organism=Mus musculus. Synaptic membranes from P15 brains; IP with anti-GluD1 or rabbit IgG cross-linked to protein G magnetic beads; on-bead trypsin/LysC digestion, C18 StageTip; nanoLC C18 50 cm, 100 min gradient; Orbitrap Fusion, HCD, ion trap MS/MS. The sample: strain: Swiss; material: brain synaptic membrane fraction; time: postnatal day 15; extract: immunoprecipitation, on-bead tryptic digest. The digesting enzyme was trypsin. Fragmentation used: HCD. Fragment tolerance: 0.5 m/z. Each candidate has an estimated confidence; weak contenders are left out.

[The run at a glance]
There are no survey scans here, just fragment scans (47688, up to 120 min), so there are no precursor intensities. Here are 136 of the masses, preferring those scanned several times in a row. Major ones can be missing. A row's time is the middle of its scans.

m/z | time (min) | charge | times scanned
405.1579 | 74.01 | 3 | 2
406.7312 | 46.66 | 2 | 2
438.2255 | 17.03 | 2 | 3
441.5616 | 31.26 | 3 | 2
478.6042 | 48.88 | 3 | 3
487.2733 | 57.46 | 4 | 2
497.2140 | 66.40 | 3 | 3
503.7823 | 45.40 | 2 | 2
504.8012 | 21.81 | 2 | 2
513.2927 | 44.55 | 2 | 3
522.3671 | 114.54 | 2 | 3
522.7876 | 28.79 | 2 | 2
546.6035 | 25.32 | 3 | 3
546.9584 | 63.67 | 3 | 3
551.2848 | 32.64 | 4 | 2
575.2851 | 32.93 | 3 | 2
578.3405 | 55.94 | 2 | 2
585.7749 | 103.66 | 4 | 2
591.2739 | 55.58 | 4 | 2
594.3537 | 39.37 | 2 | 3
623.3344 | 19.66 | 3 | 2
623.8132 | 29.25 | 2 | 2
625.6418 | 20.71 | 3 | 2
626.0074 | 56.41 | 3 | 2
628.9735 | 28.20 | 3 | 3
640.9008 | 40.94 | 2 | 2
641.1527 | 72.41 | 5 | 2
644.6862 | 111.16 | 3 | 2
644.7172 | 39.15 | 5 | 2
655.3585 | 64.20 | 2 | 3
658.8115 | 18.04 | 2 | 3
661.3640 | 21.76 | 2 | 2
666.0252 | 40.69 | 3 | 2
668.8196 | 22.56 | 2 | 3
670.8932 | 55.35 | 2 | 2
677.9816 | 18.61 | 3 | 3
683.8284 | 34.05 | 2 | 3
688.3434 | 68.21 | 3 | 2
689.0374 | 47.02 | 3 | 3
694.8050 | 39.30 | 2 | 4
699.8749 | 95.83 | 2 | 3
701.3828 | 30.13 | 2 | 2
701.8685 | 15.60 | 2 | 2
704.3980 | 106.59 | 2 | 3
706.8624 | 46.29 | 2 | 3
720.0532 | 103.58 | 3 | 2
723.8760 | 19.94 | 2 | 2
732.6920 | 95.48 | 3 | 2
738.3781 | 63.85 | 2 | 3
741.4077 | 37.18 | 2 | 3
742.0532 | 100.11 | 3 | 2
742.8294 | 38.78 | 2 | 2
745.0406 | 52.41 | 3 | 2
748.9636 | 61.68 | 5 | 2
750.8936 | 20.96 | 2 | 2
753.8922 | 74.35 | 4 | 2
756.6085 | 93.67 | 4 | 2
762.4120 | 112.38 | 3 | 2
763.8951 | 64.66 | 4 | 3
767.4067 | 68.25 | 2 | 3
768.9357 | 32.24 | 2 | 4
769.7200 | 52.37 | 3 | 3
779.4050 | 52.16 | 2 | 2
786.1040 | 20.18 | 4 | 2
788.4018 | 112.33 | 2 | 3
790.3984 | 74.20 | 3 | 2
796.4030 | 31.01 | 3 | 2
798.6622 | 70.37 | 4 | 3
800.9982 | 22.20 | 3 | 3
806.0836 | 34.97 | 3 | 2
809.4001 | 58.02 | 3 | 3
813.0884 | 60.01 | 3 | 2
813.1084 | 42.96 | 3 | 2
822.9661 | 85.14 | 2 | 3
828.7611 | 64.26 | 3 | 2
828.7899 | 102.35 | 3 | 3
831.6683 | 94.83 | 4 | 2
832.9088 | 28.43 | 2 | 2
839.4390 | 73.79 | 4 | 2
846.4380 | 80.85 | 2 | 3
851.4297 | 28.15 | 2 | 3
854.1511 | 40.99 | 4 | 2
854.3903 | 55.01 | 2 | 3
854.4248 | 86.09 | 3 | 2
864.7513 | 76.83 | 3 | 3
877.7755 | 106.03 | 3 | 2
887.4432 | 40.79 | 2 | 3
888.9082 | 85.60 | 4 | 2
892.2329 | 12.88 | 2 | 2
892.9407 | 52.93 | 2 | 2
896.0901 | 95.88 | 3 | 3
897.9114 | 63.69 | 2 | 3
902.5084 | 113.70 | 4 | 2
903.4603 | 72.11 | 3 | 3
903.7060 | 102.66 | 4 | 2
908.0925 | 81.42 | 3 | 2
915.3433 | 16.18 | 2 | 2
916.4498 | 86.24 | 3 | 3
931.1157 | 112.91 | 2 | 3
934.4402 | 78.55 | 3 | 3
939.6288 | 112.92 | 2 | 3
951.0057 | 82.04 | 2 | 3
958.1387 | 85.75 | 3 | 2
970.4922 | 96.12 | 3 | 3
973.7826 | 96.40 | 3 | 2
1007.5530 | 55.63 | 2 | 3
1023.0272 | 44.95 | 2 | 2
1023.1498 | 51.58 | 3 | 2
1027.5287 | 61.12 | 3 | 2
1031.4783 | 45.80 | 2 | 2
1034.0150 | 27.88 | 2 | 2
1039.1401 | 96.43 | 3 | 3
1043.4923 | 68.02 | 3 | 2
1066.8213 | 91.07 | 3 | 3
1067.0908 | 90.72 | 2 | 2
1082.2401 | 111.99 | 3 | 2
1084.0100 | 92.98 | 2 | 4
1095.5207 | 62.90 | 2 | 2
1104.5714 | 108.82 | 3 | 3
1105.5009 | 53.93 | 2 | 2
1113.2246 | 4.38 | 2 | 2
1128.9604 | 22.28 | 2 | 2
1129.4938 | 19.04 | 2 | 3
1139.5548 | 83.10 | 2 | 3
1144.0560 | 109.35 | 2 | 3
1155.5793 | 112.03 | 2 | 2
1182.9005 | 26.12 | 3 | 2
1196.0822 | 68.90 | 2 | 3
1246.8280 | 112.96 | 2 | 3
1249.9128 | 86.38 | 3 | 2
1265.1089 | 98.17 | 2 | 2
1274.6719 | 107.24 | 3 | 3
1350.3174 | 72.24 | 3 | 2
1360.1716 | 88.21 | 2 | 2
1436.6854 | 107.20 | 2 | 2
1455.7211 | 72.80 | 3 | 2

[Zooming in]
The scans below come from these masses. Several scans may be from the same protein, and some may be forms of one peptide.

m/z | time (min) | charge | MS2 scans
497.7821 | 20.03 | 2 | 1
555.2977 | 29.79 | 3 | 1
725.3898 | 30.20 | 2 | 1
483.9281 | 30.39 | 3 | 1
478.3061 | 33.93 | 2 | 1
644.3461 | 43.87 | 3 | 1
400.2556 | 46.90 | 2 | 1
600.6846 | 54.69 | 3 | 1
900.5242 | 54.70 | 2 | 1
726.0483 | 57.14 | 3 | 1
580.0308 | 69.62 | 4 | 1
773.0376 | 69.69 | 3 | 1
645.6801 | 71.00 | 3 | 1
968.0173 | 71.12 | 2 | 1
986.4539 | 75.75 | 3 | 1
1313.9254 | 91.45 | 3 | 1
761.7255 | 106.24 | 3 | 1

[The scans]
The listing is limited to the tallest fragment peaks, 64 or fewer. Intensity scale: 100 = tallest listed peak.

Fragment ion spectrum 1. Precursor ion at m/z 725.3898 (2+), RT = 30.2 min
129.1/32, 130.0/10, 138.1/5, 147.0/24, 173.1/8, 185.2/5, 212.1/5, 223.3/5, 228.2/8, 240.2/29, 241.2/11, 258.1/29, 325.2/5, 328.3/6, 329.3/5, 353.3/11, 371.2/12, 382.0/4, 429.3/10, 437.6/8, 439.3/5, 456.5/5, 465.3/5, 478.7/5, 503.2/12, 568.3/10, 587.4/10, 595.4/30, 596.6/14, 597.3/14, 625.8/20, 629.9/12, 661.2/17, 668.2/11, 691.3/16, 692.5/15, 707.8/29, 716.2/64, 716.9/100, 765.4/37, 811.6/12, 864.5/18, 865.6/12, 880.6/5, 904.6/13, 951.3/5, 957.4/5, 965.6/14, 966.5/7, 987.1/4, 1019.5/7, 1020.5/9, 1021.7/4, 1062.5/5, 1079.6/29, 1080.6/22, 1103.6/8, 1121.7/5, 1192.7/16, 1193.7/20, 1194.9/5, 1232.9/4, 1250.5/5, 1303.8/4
First choice: EQLNTVGLRYEK
P(correct): 0.99
Alternatives: nothing close
Peaks accounted for:
  129.1 y1-H2O
  147.0 y1
  240.2 b2-H2O
  258.1 b2
  353.3 b3-H2O
  371.2 b3
  439.3 y3
  568.3 b5-H2O
  595.4 y4
  661.2 y11 2+
  691.3 y5-NH3
  716.2 p-H2O 2+
  765.4 y6
  864.5 y7
  865.6 y7 M+1
  965.6 y8
  966.5 y8 M+1
  1062.5 y9-NH3
  1079.6 y9
  1080.6 y9 M+1
  1192.7 y10

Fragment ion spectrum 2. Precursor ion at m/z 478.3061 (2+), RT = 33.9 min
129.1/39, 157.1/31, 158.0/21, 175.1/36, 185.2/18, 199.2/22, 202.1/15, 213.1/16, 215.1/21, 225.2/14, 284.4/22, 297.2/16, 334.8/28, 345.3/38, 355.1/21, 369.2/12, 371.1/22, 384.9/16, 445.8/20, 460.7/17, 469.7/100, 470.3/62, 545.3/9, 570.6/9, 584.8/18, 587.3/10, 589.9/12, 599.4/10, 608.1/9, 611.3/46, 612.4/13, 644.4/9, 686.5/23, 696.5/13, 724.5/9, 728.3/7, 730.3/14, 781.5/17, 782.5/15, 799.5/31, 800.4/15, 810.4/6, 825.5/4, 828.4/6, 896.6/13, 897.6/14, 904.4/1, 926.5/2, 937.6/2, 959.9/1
First choice: RLVLELGR
P(correct): 0.99
Alternatives: nothing close
Peaks accounted for:
  129.1 a1
  157.1 y1-H2O
  175.1 y1
  215.1 y2-NH3
  345.3 y3
  369.2 b3
  469.7 p-H2O 2+
  470.3 p-NH3 2+
  587.3 y5
  611.3 b5
  612.4 b5 M+1
  686.5 y6
  696.5 a6
  724.5 b6
  781.5 b7
  799.5 y7
  800.4 y7 M+1

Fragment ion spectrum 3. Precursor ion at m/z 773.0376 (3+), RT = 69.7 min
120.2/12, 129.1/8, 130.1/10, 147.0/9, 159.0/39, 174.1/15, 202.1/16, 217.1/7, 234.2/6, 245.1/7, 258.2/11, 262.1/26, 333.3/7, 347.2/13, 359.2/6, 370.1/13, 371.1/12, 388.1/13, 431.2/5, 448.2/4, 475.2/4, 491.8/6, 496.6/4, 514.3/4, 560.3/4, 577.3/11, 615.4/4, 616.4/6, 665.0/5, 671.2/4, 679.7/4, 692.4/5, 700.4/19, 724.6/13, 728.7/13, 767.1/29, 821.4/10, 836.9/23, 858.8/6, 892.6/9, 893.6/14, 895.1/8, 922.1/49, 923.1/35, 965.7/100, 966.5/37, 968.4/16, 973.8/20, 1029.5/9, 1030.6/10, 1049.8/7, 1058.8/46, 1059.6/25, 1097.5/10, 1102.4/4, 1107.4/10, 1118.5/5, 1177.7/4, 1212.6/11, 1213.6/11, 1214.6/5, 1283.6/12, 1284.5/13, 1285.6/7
First choice: NSWSGIEDYFHHLDRELAK
P(correct): 0.99
Alternatives: nothing close
Peaks accounted for:
  120.2 Imm-F
  129.1 y1-H2O
  130.1 y1-NH3
  147.0 y1
  159.0 Imm-W
  174.1 a2
  202.1 b2
  370.1 b3-H2O
  388.1 b3
  475.2 b4
  514.3 b5-H2O
  616.4 y5
  724.6 b18 3+
  767.1 p-H2O 3+
  836.9 y13 2+
  893.6 y14 2+
  922.1 y15 2+
  965.7 y16 2+
  1058.8 y17 2+
  1102.4 y18 2+
  1118.5 y9

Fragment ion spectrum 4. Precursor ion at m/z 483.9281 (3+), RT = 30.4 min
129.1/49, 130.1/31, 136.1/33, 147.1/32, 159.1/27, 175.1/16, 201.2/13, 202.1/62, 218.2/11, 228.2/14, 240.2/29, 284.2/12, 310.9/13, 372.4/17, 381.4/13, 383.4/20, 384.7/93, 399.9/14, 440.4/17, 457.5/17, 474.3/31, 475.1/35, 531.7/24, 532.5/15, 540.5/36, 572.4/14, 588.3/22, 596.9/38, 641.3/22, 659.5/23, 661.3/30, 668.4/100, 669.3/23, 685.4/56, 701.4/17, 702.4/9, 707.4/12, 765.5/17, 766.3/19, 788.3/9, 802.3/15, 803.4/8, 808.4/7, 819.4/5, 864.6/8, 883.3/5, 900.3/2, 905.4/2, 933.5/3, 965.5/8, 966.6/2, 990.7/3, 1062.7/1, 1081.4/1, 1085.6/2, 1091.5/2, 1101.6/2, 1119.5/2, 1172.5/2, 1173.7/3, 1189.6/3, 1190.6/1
Same neutral mass as scan 1, at another charge and at about the same time. The peaks in common include that scan's y1, y6, y7, y8 and y11 2+.
First choice: EQLNTVGLRYEK
P(correct): 0.99
Alternatives: nothing close
Peaks accounted for:
  129.1 y1-H2O
  136.1 Imm-Y
  147.1 y1
  240.2 b2-H2O
  383.4 y6 2+
  540.5 y9 2+
  596.9 y10 2+
  661.3 y11 2+
  685.4 b6
  765.5 y6
  864.6 y7
  965.5 y8
  966.6 y8 M+1

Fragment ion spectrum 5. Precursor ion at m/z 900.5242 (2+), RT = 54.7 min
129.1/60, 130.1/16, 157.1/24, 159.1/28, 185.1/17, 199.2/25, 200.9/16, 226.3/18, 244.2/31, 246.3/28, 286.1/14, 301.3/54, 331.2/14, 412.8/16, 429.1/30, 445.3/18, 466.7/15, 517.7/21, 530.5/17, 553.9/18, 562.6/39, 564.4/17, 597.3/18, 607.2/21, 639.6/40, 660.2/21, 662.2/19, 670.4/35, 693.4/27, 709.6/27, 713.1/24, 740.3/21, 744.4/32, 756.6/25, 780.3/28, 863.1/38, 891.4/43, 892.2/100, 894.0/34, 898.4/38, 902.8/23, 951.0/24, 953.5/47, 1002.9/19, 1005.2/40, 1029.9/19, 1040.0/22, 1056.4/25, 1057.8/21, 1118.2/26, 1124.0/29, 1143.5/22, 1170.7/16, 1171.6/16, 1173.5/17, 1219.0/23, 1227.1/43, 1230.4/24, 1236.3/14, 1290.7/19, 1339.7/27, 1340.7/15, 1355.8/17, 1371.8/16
First choice: RVLTYTIPISNQLGPK
P(correct): 0.90
Alternatives: nothing close
Peaks accounted for:
  129.1 a1
  226.3 y2-H2O
  244.2 y2
  301.3 y3
  891.4 p-H2O 2+
  953.5 y9
  1057.8 b9

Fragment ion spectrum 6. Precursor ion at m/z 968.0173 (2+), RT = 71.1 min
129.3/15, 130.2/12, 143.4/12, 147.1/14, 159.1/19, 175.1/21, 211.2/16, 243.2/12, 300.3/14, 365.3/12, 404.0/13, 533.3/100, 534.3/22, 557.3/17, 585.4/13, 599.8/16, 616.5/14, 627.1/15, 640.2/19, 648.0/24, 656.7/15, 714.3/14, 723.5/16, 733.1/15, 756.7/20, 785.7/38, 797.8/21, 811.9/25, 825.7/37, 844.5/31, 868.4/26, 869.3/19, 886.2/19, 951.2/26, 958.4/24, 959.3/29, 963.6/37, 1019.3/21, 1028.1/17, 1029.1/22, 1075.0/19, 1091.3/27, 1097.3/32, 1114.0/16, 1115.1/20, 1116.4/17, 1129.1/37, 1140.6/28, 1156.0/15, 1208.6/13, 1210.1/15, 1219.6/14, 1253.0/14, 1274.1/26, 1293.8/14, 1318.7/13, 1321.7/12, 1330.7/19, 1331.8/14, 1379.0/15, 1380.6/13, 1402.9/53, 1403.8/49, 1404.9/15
First choice: VFNNISFLRPVDVQMR
P(correct): 0.90
Alternatives: nothing close
Peaks accounted for:
  175.1 y1
  533.3 y4
  534.3 y4 M+1
  557.3 y9 2+
  844.5 y7
  959.3 p-H2O 2+
  1330.7 y11-NH3
  1331.8 y11-NH3 M+1
  1402.9 b12
  1403.8 b12 M+1

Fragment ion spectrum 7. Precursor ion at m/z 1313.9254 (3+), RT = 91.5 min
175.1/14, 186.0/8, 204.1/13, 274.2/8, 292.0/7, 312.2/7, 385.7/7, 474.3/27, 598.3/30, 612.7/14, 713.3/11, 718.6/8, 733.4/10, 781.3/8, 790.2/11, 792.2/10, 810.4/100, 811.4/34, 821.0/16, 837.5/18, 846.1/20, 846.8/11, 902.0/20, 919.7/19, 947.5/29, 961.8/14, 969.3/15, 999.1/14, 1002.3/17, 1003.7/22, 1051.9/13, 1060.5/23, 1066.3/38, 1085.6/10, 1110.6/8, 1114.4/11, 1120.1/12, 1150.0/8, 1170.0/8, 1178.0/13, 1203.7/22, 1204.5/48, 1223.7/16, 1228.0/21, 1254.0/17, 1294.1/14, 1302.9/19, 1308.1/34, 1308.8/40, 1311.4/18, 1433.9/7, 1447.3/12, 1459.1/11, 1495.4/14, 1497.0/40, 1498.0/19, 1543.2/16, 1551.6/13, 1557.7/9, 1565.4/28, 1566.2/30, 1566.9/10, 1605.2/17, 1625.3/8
First choice: LTDFGAARELEDDEQ(+0.98)FVSLYGTEEYLHPDMYER
P(correct): 0.40
Alternatives: LTDFGAARELEDDEQFVSLYGTEEYLHPDMYER as its M+1 isotope [0.25]
Peaks accounted for (top candidate):
  175.1 y1
  312.2 b3-H2O
  474.3 y7 2+
  598.3 y4
  713.3 y5
  792.2 y12 2+
  810.4 y6
  811.4 y6 M+1
  902.0 y14 2+
  947.5 y7
  969.3 b17 2+
  1002.3 y16 2+
  1051.9 y17 2+
  1060.5 y8
  1203.7 b11
  1204.5 y30 3+
  1223.7 y9
  1254.0 y20 2+
  1308.1 p-H2O 3+
  1497.0 b26 2+
  1566.2 b27 2+

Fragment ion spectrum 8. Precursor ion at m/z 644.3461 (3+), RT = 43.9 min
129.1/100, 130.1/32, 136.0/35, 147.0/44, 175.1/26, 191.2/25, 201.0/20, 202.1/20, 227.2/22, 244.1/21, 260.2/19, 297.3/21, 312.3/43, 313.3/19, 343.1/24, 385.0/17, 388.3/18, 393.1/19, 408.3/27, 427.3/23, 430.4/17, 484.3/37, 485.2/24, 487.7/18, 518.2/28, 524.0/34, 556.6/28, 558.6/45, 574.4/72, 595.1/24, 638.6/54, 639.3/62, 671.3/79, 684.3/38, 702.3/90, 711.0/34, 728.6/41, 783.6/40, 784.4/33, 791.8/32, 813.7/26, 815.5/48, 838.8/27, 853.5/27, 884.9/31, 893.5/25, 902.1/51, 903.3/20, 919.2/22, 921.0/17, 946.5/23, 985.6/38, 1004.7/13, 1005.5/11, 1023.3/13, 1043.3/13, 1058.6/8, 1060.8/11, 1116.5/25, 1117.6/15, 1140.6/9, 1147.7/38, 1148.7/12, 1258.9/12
First choice: KQVDEALSNMIQADKIK
P(correct): 0.99
Alternatives: nothing close
Peaks accounted for:
  129.1 b2 2+ or y1-H2O
  147.0 y1
  260.2 y2
  388.3 y3
  393.1 b7 2+
  408.3 y7 2+
  427.3 b8-H2O 2+
  484.3 b9-H2O 2+
  574.4 y5 or y10 2+
  638.6 p-H2O 3+
  671.3 b6
  702.3 y6
  815.5 y7
  853.5 b8-H2O
  902.1 y16 2+
  946.5 y8
  985.6 b9
  1060.8 y9
  1116.5 b10
  1117.6 b10 M+1
  1147.7 y10
  1148.7 y10 M+1

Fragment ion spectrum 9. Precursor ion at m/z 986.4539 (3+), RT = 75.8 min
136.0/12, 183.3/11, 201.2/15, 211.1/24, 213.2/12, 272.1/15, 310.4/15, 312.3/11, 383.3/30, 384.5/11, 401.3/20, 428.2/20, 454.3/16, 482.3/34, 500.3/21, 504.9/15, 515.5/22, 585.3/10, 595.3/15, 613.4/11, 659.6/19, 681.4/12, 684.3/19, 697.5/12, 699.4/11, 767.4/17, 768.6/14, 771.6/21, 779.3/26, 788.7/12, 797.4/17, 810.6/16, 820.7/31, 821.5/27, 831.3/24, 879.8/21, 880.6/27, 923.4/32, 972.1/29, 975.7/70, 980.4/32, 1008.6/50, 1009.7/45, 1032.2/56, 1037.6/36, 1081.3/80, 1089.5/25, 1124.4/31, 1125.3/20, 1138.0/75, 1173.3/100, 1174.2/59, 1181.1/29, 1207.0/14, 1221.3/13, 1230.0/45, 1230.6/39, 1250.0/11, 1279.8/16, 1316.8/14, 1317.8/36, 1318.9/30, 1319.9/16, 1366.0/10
First choice: EVGDVIALSDISPSGAADHSQEPS(+79.97)PVGSR
P(correct): 0.75
Alternatives: EVGDVIALSDISPSGAADHS(+79.97)QEPSPVGSR [0.15]
Peaks accounted for (top candidate):
  201.2 a2 or b4 2+
  211.1 b2-H2O
  401.3 b4 or y4-NH3
  482.3 b5-H2O
  500.3 b5
  515.5 y5
  585.3 a6
  595.3 b6-H2O
  613.4 b6
  681.4 y7-H3PO4
  684.3 b7
  779.3 y7
  797.4 b8
  831.3 y16 2+ or y17-H3PO4 2+
  879.8 y17 2+
  923.4 y18 2+
  1032.2 y21-H3PO4 2+
  1037.6 y20 2+
  1081.3 y21 2+
  1173.3 y23 2+ or b24-H3PO4 2+
  1230.0 y24 2+

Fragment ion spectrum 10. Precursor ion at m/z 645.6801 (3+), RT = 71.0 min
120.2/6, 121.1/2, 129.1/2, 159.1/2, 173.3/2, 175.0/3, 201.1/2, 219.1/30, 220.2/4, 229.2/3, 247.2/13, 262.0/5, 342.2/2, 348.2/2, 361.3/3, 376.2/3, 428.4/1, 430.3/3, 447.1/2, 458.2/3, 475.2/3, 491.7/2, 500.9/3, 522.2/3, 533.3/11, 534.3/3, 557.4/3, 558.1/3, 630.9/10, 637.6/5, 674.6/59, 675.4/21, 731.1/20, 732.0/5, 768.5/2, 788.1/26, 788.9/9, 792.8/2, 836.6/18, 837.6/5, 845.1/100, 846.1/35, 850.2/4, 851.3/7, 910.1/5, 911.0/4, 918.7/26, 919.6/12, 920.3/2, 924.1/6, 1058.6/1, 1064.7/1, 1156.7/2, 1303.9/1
Same neutral mass as scan 6, at another charge and at about the same time. Shared peaks include scan 6's y1, y4 and y9 2+.
First choice: VFNNISFLRPVDVQMR
P(correct): 0.99
Alternatives: nothing close
Peaks accounted for:
  120.2 Imm-F
  175.0 y1
  219.1 a2
  229.2 b2-H2O
  247.2 b2
  361.3 b3
  458.2 b4-NH3
  475.2 b4
  500.9 y8 2+
  533.3 y4
  534.3 y4 M+1
  557.4 y9 2+
  630.9 y10 2+
  674.6 y11 2+
  731.1 y12 2+
  788.1 y13 2+
  845.1 y14 2+
  918.7 y15 2+

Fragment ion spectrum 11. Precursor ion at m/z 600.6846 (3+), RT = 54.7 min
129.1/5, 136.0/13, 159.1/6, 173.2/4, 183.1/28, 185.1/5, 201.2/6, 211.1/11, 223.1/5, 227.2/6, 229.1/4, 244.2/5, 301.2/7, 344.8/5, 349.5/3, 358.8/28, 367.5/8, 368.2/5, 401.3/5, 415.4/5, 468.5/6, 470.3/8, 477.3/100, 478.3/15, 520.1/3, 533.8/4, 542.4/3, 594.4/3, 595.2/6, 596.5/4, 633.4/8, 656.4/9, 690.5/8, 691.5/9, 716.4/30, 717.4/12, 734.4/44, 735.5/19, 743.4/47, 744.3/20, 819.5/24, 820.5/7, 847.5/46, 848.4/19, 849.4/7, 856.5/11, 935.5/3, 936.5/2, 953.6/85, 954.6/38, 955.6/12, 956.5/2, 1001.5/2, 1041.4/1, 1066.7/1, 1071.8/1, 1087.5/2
Same neutral mass as scan 5, at another charge and at about the same time. Shared peaks include that scan's y2, y3 and y9.
First choice: RVLTYTIPISNQLGPK
P(correct): 0.99
Alternatives: nothing close
Peaks accounted for:
  136.0 Imm-Y
  185.1 b3 2+
  227.2 y2-NH3
  244.2 y2
  301.2 y3
  358.8 b6-H2O 2+
  470.3 b4
  477.3 y9 2+
  533.8 y10 2+
  542.4 y5
  633.4 b5
  656.4 y6
  716.4 y13 2+ or b6-H2O
  734.4 b6
  735.5 b6 M+1
  743.4 y7
  744.3 y7 M+1
  819.5 a7
  847.5 b7
  848.4 b7 M+1
  856.5 y8
  935.5 y9-H2O
  953.6 y9
  954.6 y9 M+1
  1066.7 y10

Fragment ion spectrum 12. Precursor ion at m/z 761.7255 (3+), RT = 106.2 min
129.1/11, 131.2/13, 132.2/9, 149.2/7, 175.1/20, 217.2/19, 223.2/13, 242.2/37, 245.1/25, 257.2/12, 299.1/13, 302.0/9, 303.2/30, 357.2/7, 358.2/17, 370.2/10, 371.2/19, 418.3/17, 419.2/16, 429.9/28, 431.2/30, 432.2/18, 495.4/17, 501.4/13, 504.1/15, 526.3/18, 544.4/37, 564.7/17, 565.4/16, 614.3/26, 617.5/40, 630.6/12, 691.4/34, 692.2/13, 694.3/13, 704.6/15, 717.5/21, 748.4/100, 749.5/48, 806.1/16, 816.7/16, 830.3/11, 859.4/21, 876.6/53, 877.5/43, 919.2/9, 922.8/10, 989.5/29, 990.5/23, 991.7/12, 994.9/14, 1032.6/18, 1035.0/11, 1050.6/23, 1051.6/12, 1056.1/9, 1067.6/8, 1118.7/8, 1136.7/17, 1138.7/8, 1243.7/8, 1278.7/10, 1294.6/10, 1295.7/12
First choice: LQQMLFSDSPFLQGFLQQR
P(correct): 0.99
Alternatives: nothing close
Peaks accounted for:
  175.1 y1
  242.2 b2
  303.2 y2
  370.2 b3
  431.2 y3
  495.4 y8 2+
  501.4 b4
  544.4 y4
  565.4 b10-H2O 2+
  614.3 b5
  617.5 y10 2+
  691.4 y5
  704.6 b12 2+
  748.4 y6
  749.5 y6 M+1
  859.4 y7-NH3
  876.6 y7
  989.5 y8
  990.5 y8 M+1
  1050.6 b9
  1051.6 b9 M+1
  1118.7 y9-H2O
  1136.7 y9
  1294.6 b11

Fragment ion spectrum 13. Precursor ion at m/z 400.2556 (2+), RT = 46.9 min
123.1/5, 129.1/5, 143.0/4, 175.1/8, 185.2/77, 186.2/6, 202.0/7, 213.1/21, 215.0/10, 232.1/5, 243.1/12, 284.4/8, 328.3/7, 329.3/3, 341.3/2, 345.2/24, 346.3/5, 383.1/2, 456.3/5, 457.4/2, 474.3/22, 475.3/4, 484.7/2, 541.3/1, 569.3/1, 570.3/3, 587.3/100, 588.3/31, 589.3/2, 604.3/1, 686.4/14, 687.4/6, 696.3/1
Relative to scan 2, the neutral mass is about 156.10 Da lighter. The peaks in common include scan 2's y1, y3, y5 and y6. Shifted by that mass: scan 2's b3 to 213.1 (b2 here).
First choice: LVLELGR
P(correct): 0.98
Alternatives: nothing close
Peaks accounted for:
  175.1 y1
  185.2 a2
  213.1 b2
  215.0 y2-NH3
  232.1 y2
  328.3 y3-NH3
  345.2 y3
  456.3 y4-H2O
  457.4 y4-H2O M+1
  474.3 y4
  475.3 y4 M+1
  569.3 y5-H2O
  570.3 y5-NH3
  587.3 y5
  588.3 y5 M+1
  686.4 y6
  687.4 y6 M+1

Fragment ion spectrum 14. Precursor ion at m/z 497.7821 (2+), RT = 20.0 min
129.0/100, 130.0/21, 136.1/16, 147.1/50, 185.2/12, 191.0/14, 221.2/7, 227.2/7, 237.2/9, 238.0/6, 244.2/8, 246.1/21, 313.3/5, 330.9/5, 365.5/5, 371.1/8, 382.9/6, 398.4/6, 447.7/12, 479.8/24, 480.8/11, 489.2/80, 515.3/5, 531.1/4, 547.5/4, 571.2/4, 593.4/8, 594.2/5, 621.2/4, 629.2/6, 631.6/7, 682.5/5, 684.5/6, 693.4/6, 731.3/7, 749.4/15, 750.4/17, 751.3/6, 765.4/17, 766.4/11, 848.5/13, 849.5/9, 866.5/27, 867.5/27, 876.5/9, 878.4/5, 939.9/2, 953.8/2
First choice: KTGDLYAVK
P(correct): 0.99
Alternatives: nothing close
Peaks accounted for:
  129.0 y1-H2O
  136.1 Imm-Y
  147.1 y1
  246.1 y2
  515.3 b5
  593.4 y5
  749.4 b7
  765.4 y7
  766.4 y7 M+1
  848.5 b8
  866.5 y8

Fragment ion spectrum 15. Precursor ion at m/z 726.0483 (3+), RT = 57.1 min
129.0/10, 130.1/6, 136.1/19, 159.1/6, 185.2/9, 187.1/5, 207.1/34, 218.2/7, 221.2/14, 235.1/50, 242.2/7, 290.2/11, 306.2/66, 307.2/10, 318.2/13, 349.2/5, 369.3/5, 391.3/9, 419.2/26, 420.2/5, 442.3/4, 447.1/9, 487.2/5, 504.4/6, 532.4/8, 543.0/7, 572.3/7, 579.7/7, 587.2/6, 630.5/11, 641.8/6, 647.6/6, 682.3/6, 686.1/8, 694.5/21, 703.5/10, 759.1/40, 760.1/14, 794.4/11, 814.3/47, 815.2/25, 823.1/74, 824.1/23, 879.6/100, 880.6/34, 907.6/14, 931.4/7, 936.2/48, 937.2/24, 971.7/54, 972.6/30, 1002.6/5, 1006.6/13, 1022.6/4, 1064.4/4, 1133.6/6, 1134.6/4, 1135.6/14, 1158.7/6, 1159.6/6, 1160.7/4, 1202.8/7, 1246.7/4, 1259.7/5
First choice: AYALLQEQTGGIIDAEREAK
P(correct): 0.99
Alternatives: nothing close
Peaks accounted for:
  129.0 y1-H2O
  136.1 Imm-Y
  207.1 a2
  218.2 y2
  235.1 b2
  306.2 b3
  391.3 a4
  419.2 b4
  420.2 b4 M+1
  504.4 a5
  532.4 b5
  579.7 y11 2+
  630.5 y12 2+
  694.5 y13 2+
  703.5 y6
  759.1 y14 2+
  823.1 y15 2+
  879.6 y16 2+
  931.4 y8
  936.2 y17 2+
  971.7 y18 2+
  1006.6 b19-H2O 2+
  1158.7 y11
  1259.7 y12

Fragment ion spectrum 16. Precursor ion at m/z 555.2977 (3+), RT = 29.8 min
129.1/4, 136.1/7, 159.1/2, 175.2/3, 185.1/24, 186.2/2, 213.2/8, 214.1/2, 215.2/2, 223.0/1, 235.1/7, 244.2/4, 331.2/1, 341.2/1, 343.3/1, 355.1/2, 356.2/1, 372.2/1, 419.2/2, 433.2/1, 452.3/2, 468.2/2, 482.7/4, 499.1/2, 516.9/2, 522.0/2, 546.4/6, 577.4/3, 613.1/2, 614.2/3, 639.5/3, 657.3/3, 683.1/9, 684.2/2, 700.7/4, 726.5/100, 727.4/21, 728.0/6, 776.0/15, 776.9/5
First choice: IVSSNQELIYEGRR
P(correct): 0.99
Alternatives: nothing close
Peaks accounted for:
  136.1 Imm-Y
  175.2 y1
  185.1 a2
  213.2 b2
  683.1 y11 2+
  726.5 y12 2+
  776.0 y13 2+

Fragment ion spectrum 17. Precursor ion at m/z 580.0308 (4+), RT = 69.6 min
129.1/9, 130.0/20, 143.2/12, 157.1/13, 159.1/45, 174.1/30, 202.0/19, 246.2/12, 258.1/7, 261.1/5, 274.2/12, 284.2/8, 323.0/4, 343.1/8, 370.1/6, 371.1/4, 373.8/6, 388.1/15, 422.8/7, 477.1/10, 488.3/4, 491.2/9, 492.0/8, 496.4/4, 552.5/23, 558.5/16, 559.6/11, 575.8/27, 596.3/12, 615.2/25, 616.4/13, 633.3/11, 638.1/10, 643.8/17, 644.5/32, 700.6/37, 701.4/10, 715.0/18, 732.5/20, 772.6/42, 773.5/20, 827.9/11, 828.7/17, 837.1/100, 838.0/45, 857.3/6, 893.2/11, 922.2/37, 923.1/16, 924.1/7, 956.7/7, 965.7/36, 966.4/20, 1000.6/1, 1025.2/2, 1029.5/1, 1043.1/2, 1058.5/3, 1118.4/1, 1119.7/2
The same neutral mass as scan 3, at another charge and at about the same time. Shared peaks include that scan's b2, b3, y9, y13 2+, y14 2+, y15 2+, y16 2+ and y17 2+.
First choice: NSWSGIEDYFHHLDRELAK
P(correct): 0.99
Alternatives: nothing close
Peaks accounted for:
  129.1 y1-H2O
  130.0 y1-NH3
  159.1 Imm-W
  174.1 a2
  202.0 b2
  370.1 b3-H2O
  373.8 y9 3+
  388.1 b3
  477.1 y11 3+
  491.2 y8 2+
  558.5 y13 3+
  575.8 p-H2O 4+
  596.3 y14 3+
  615.2 y15 3+
  633.3 y10 2+
  715.0 y11 2+
  772.6 y12 2+
  827.9 y13-H2O 2+
  837.1 y13 2+
  893.2 y14 2+
  922.2 y15 2+
  965.7 y16 2+
  1058.5 y17 2+
  1118.4 y9

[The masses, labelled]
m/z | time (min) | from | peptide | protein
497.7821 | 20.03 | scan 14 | KTGDLYAVK | Tbk1
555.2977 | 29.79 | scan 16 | IVSSNQELIYEGRR | Tbk1
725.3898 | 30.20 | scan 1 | EQLNTVGLRYEK | Tbk1
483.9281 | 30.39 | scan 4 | EQLNTVGLRYEK | Tbk1
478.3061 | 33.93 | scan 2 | RLVLELGR | Tbk1
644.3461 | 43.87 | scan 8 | KQVDEALSNMIQADKIK | Jakmip2
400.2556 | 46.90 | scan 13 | LVLELGR | Tbk1 (or a close relative)
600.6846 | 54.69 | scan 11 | RVLTYTIPISNQLGPK | Gramd1a
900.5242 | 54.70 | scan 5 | RVLTYTIPISNQLGPK | Gramd1a
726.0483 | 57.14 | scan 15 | AYALLQEQTGGIIDAEREAK | Jakmip2
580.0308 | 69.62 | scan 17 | NSWSGIEDYFHHLDRELAK | Gramd1a
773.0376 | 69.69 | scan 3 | NSWSGIEDYFHHLDRELAK | Gramd1a
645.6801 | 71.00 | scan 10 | VFNNISFLRPVDVQMR | Tbk1
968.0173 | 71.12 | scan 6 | VFNNISFLRPVDVQMR | Tbk1
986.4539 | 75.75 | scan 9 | EVGDVIALSDISPSGAADHSQEPS(+79.97)PVGSR (site uncertain) | Gramd1a
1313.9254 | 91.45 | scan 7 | LTDFGAARELEDDEQ(+0.98)FVSLYGTEEYLHPDMYER (only a guess) | Tbk1, if the peptide is right
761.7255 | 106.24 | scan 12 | LQQMLFSDSPFLQGFLQQR | Gramd1a

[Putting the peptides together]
- Scans 1, 2, 4, 6, 10, 13, 14 and 16: 6 peptides of Serine/threonine-protein kinase TBK1 (Tbk1, Q9WUN2). These scans cover residues 30-54, 345-365 and 385-396 of its 729 residues. 1 of the peptides could also come from a close relative. Scan 7 may belong here too.
- Scans 3, 5, 9, 11, 12 and 17: 4 peptides of Protein Aster-A (Gramd1a, Q8VEF1). These scans cover residues 246-274, 385-403, 423-438 and 516-534 of its 722 residues.
- Scans 8 and 15: 2 peptides of Janus kinase and microtubule interacting protein 2 (Jakmip2, D3YXK0). These scans cover residues 164-180 and 491-510 of its 820 residues.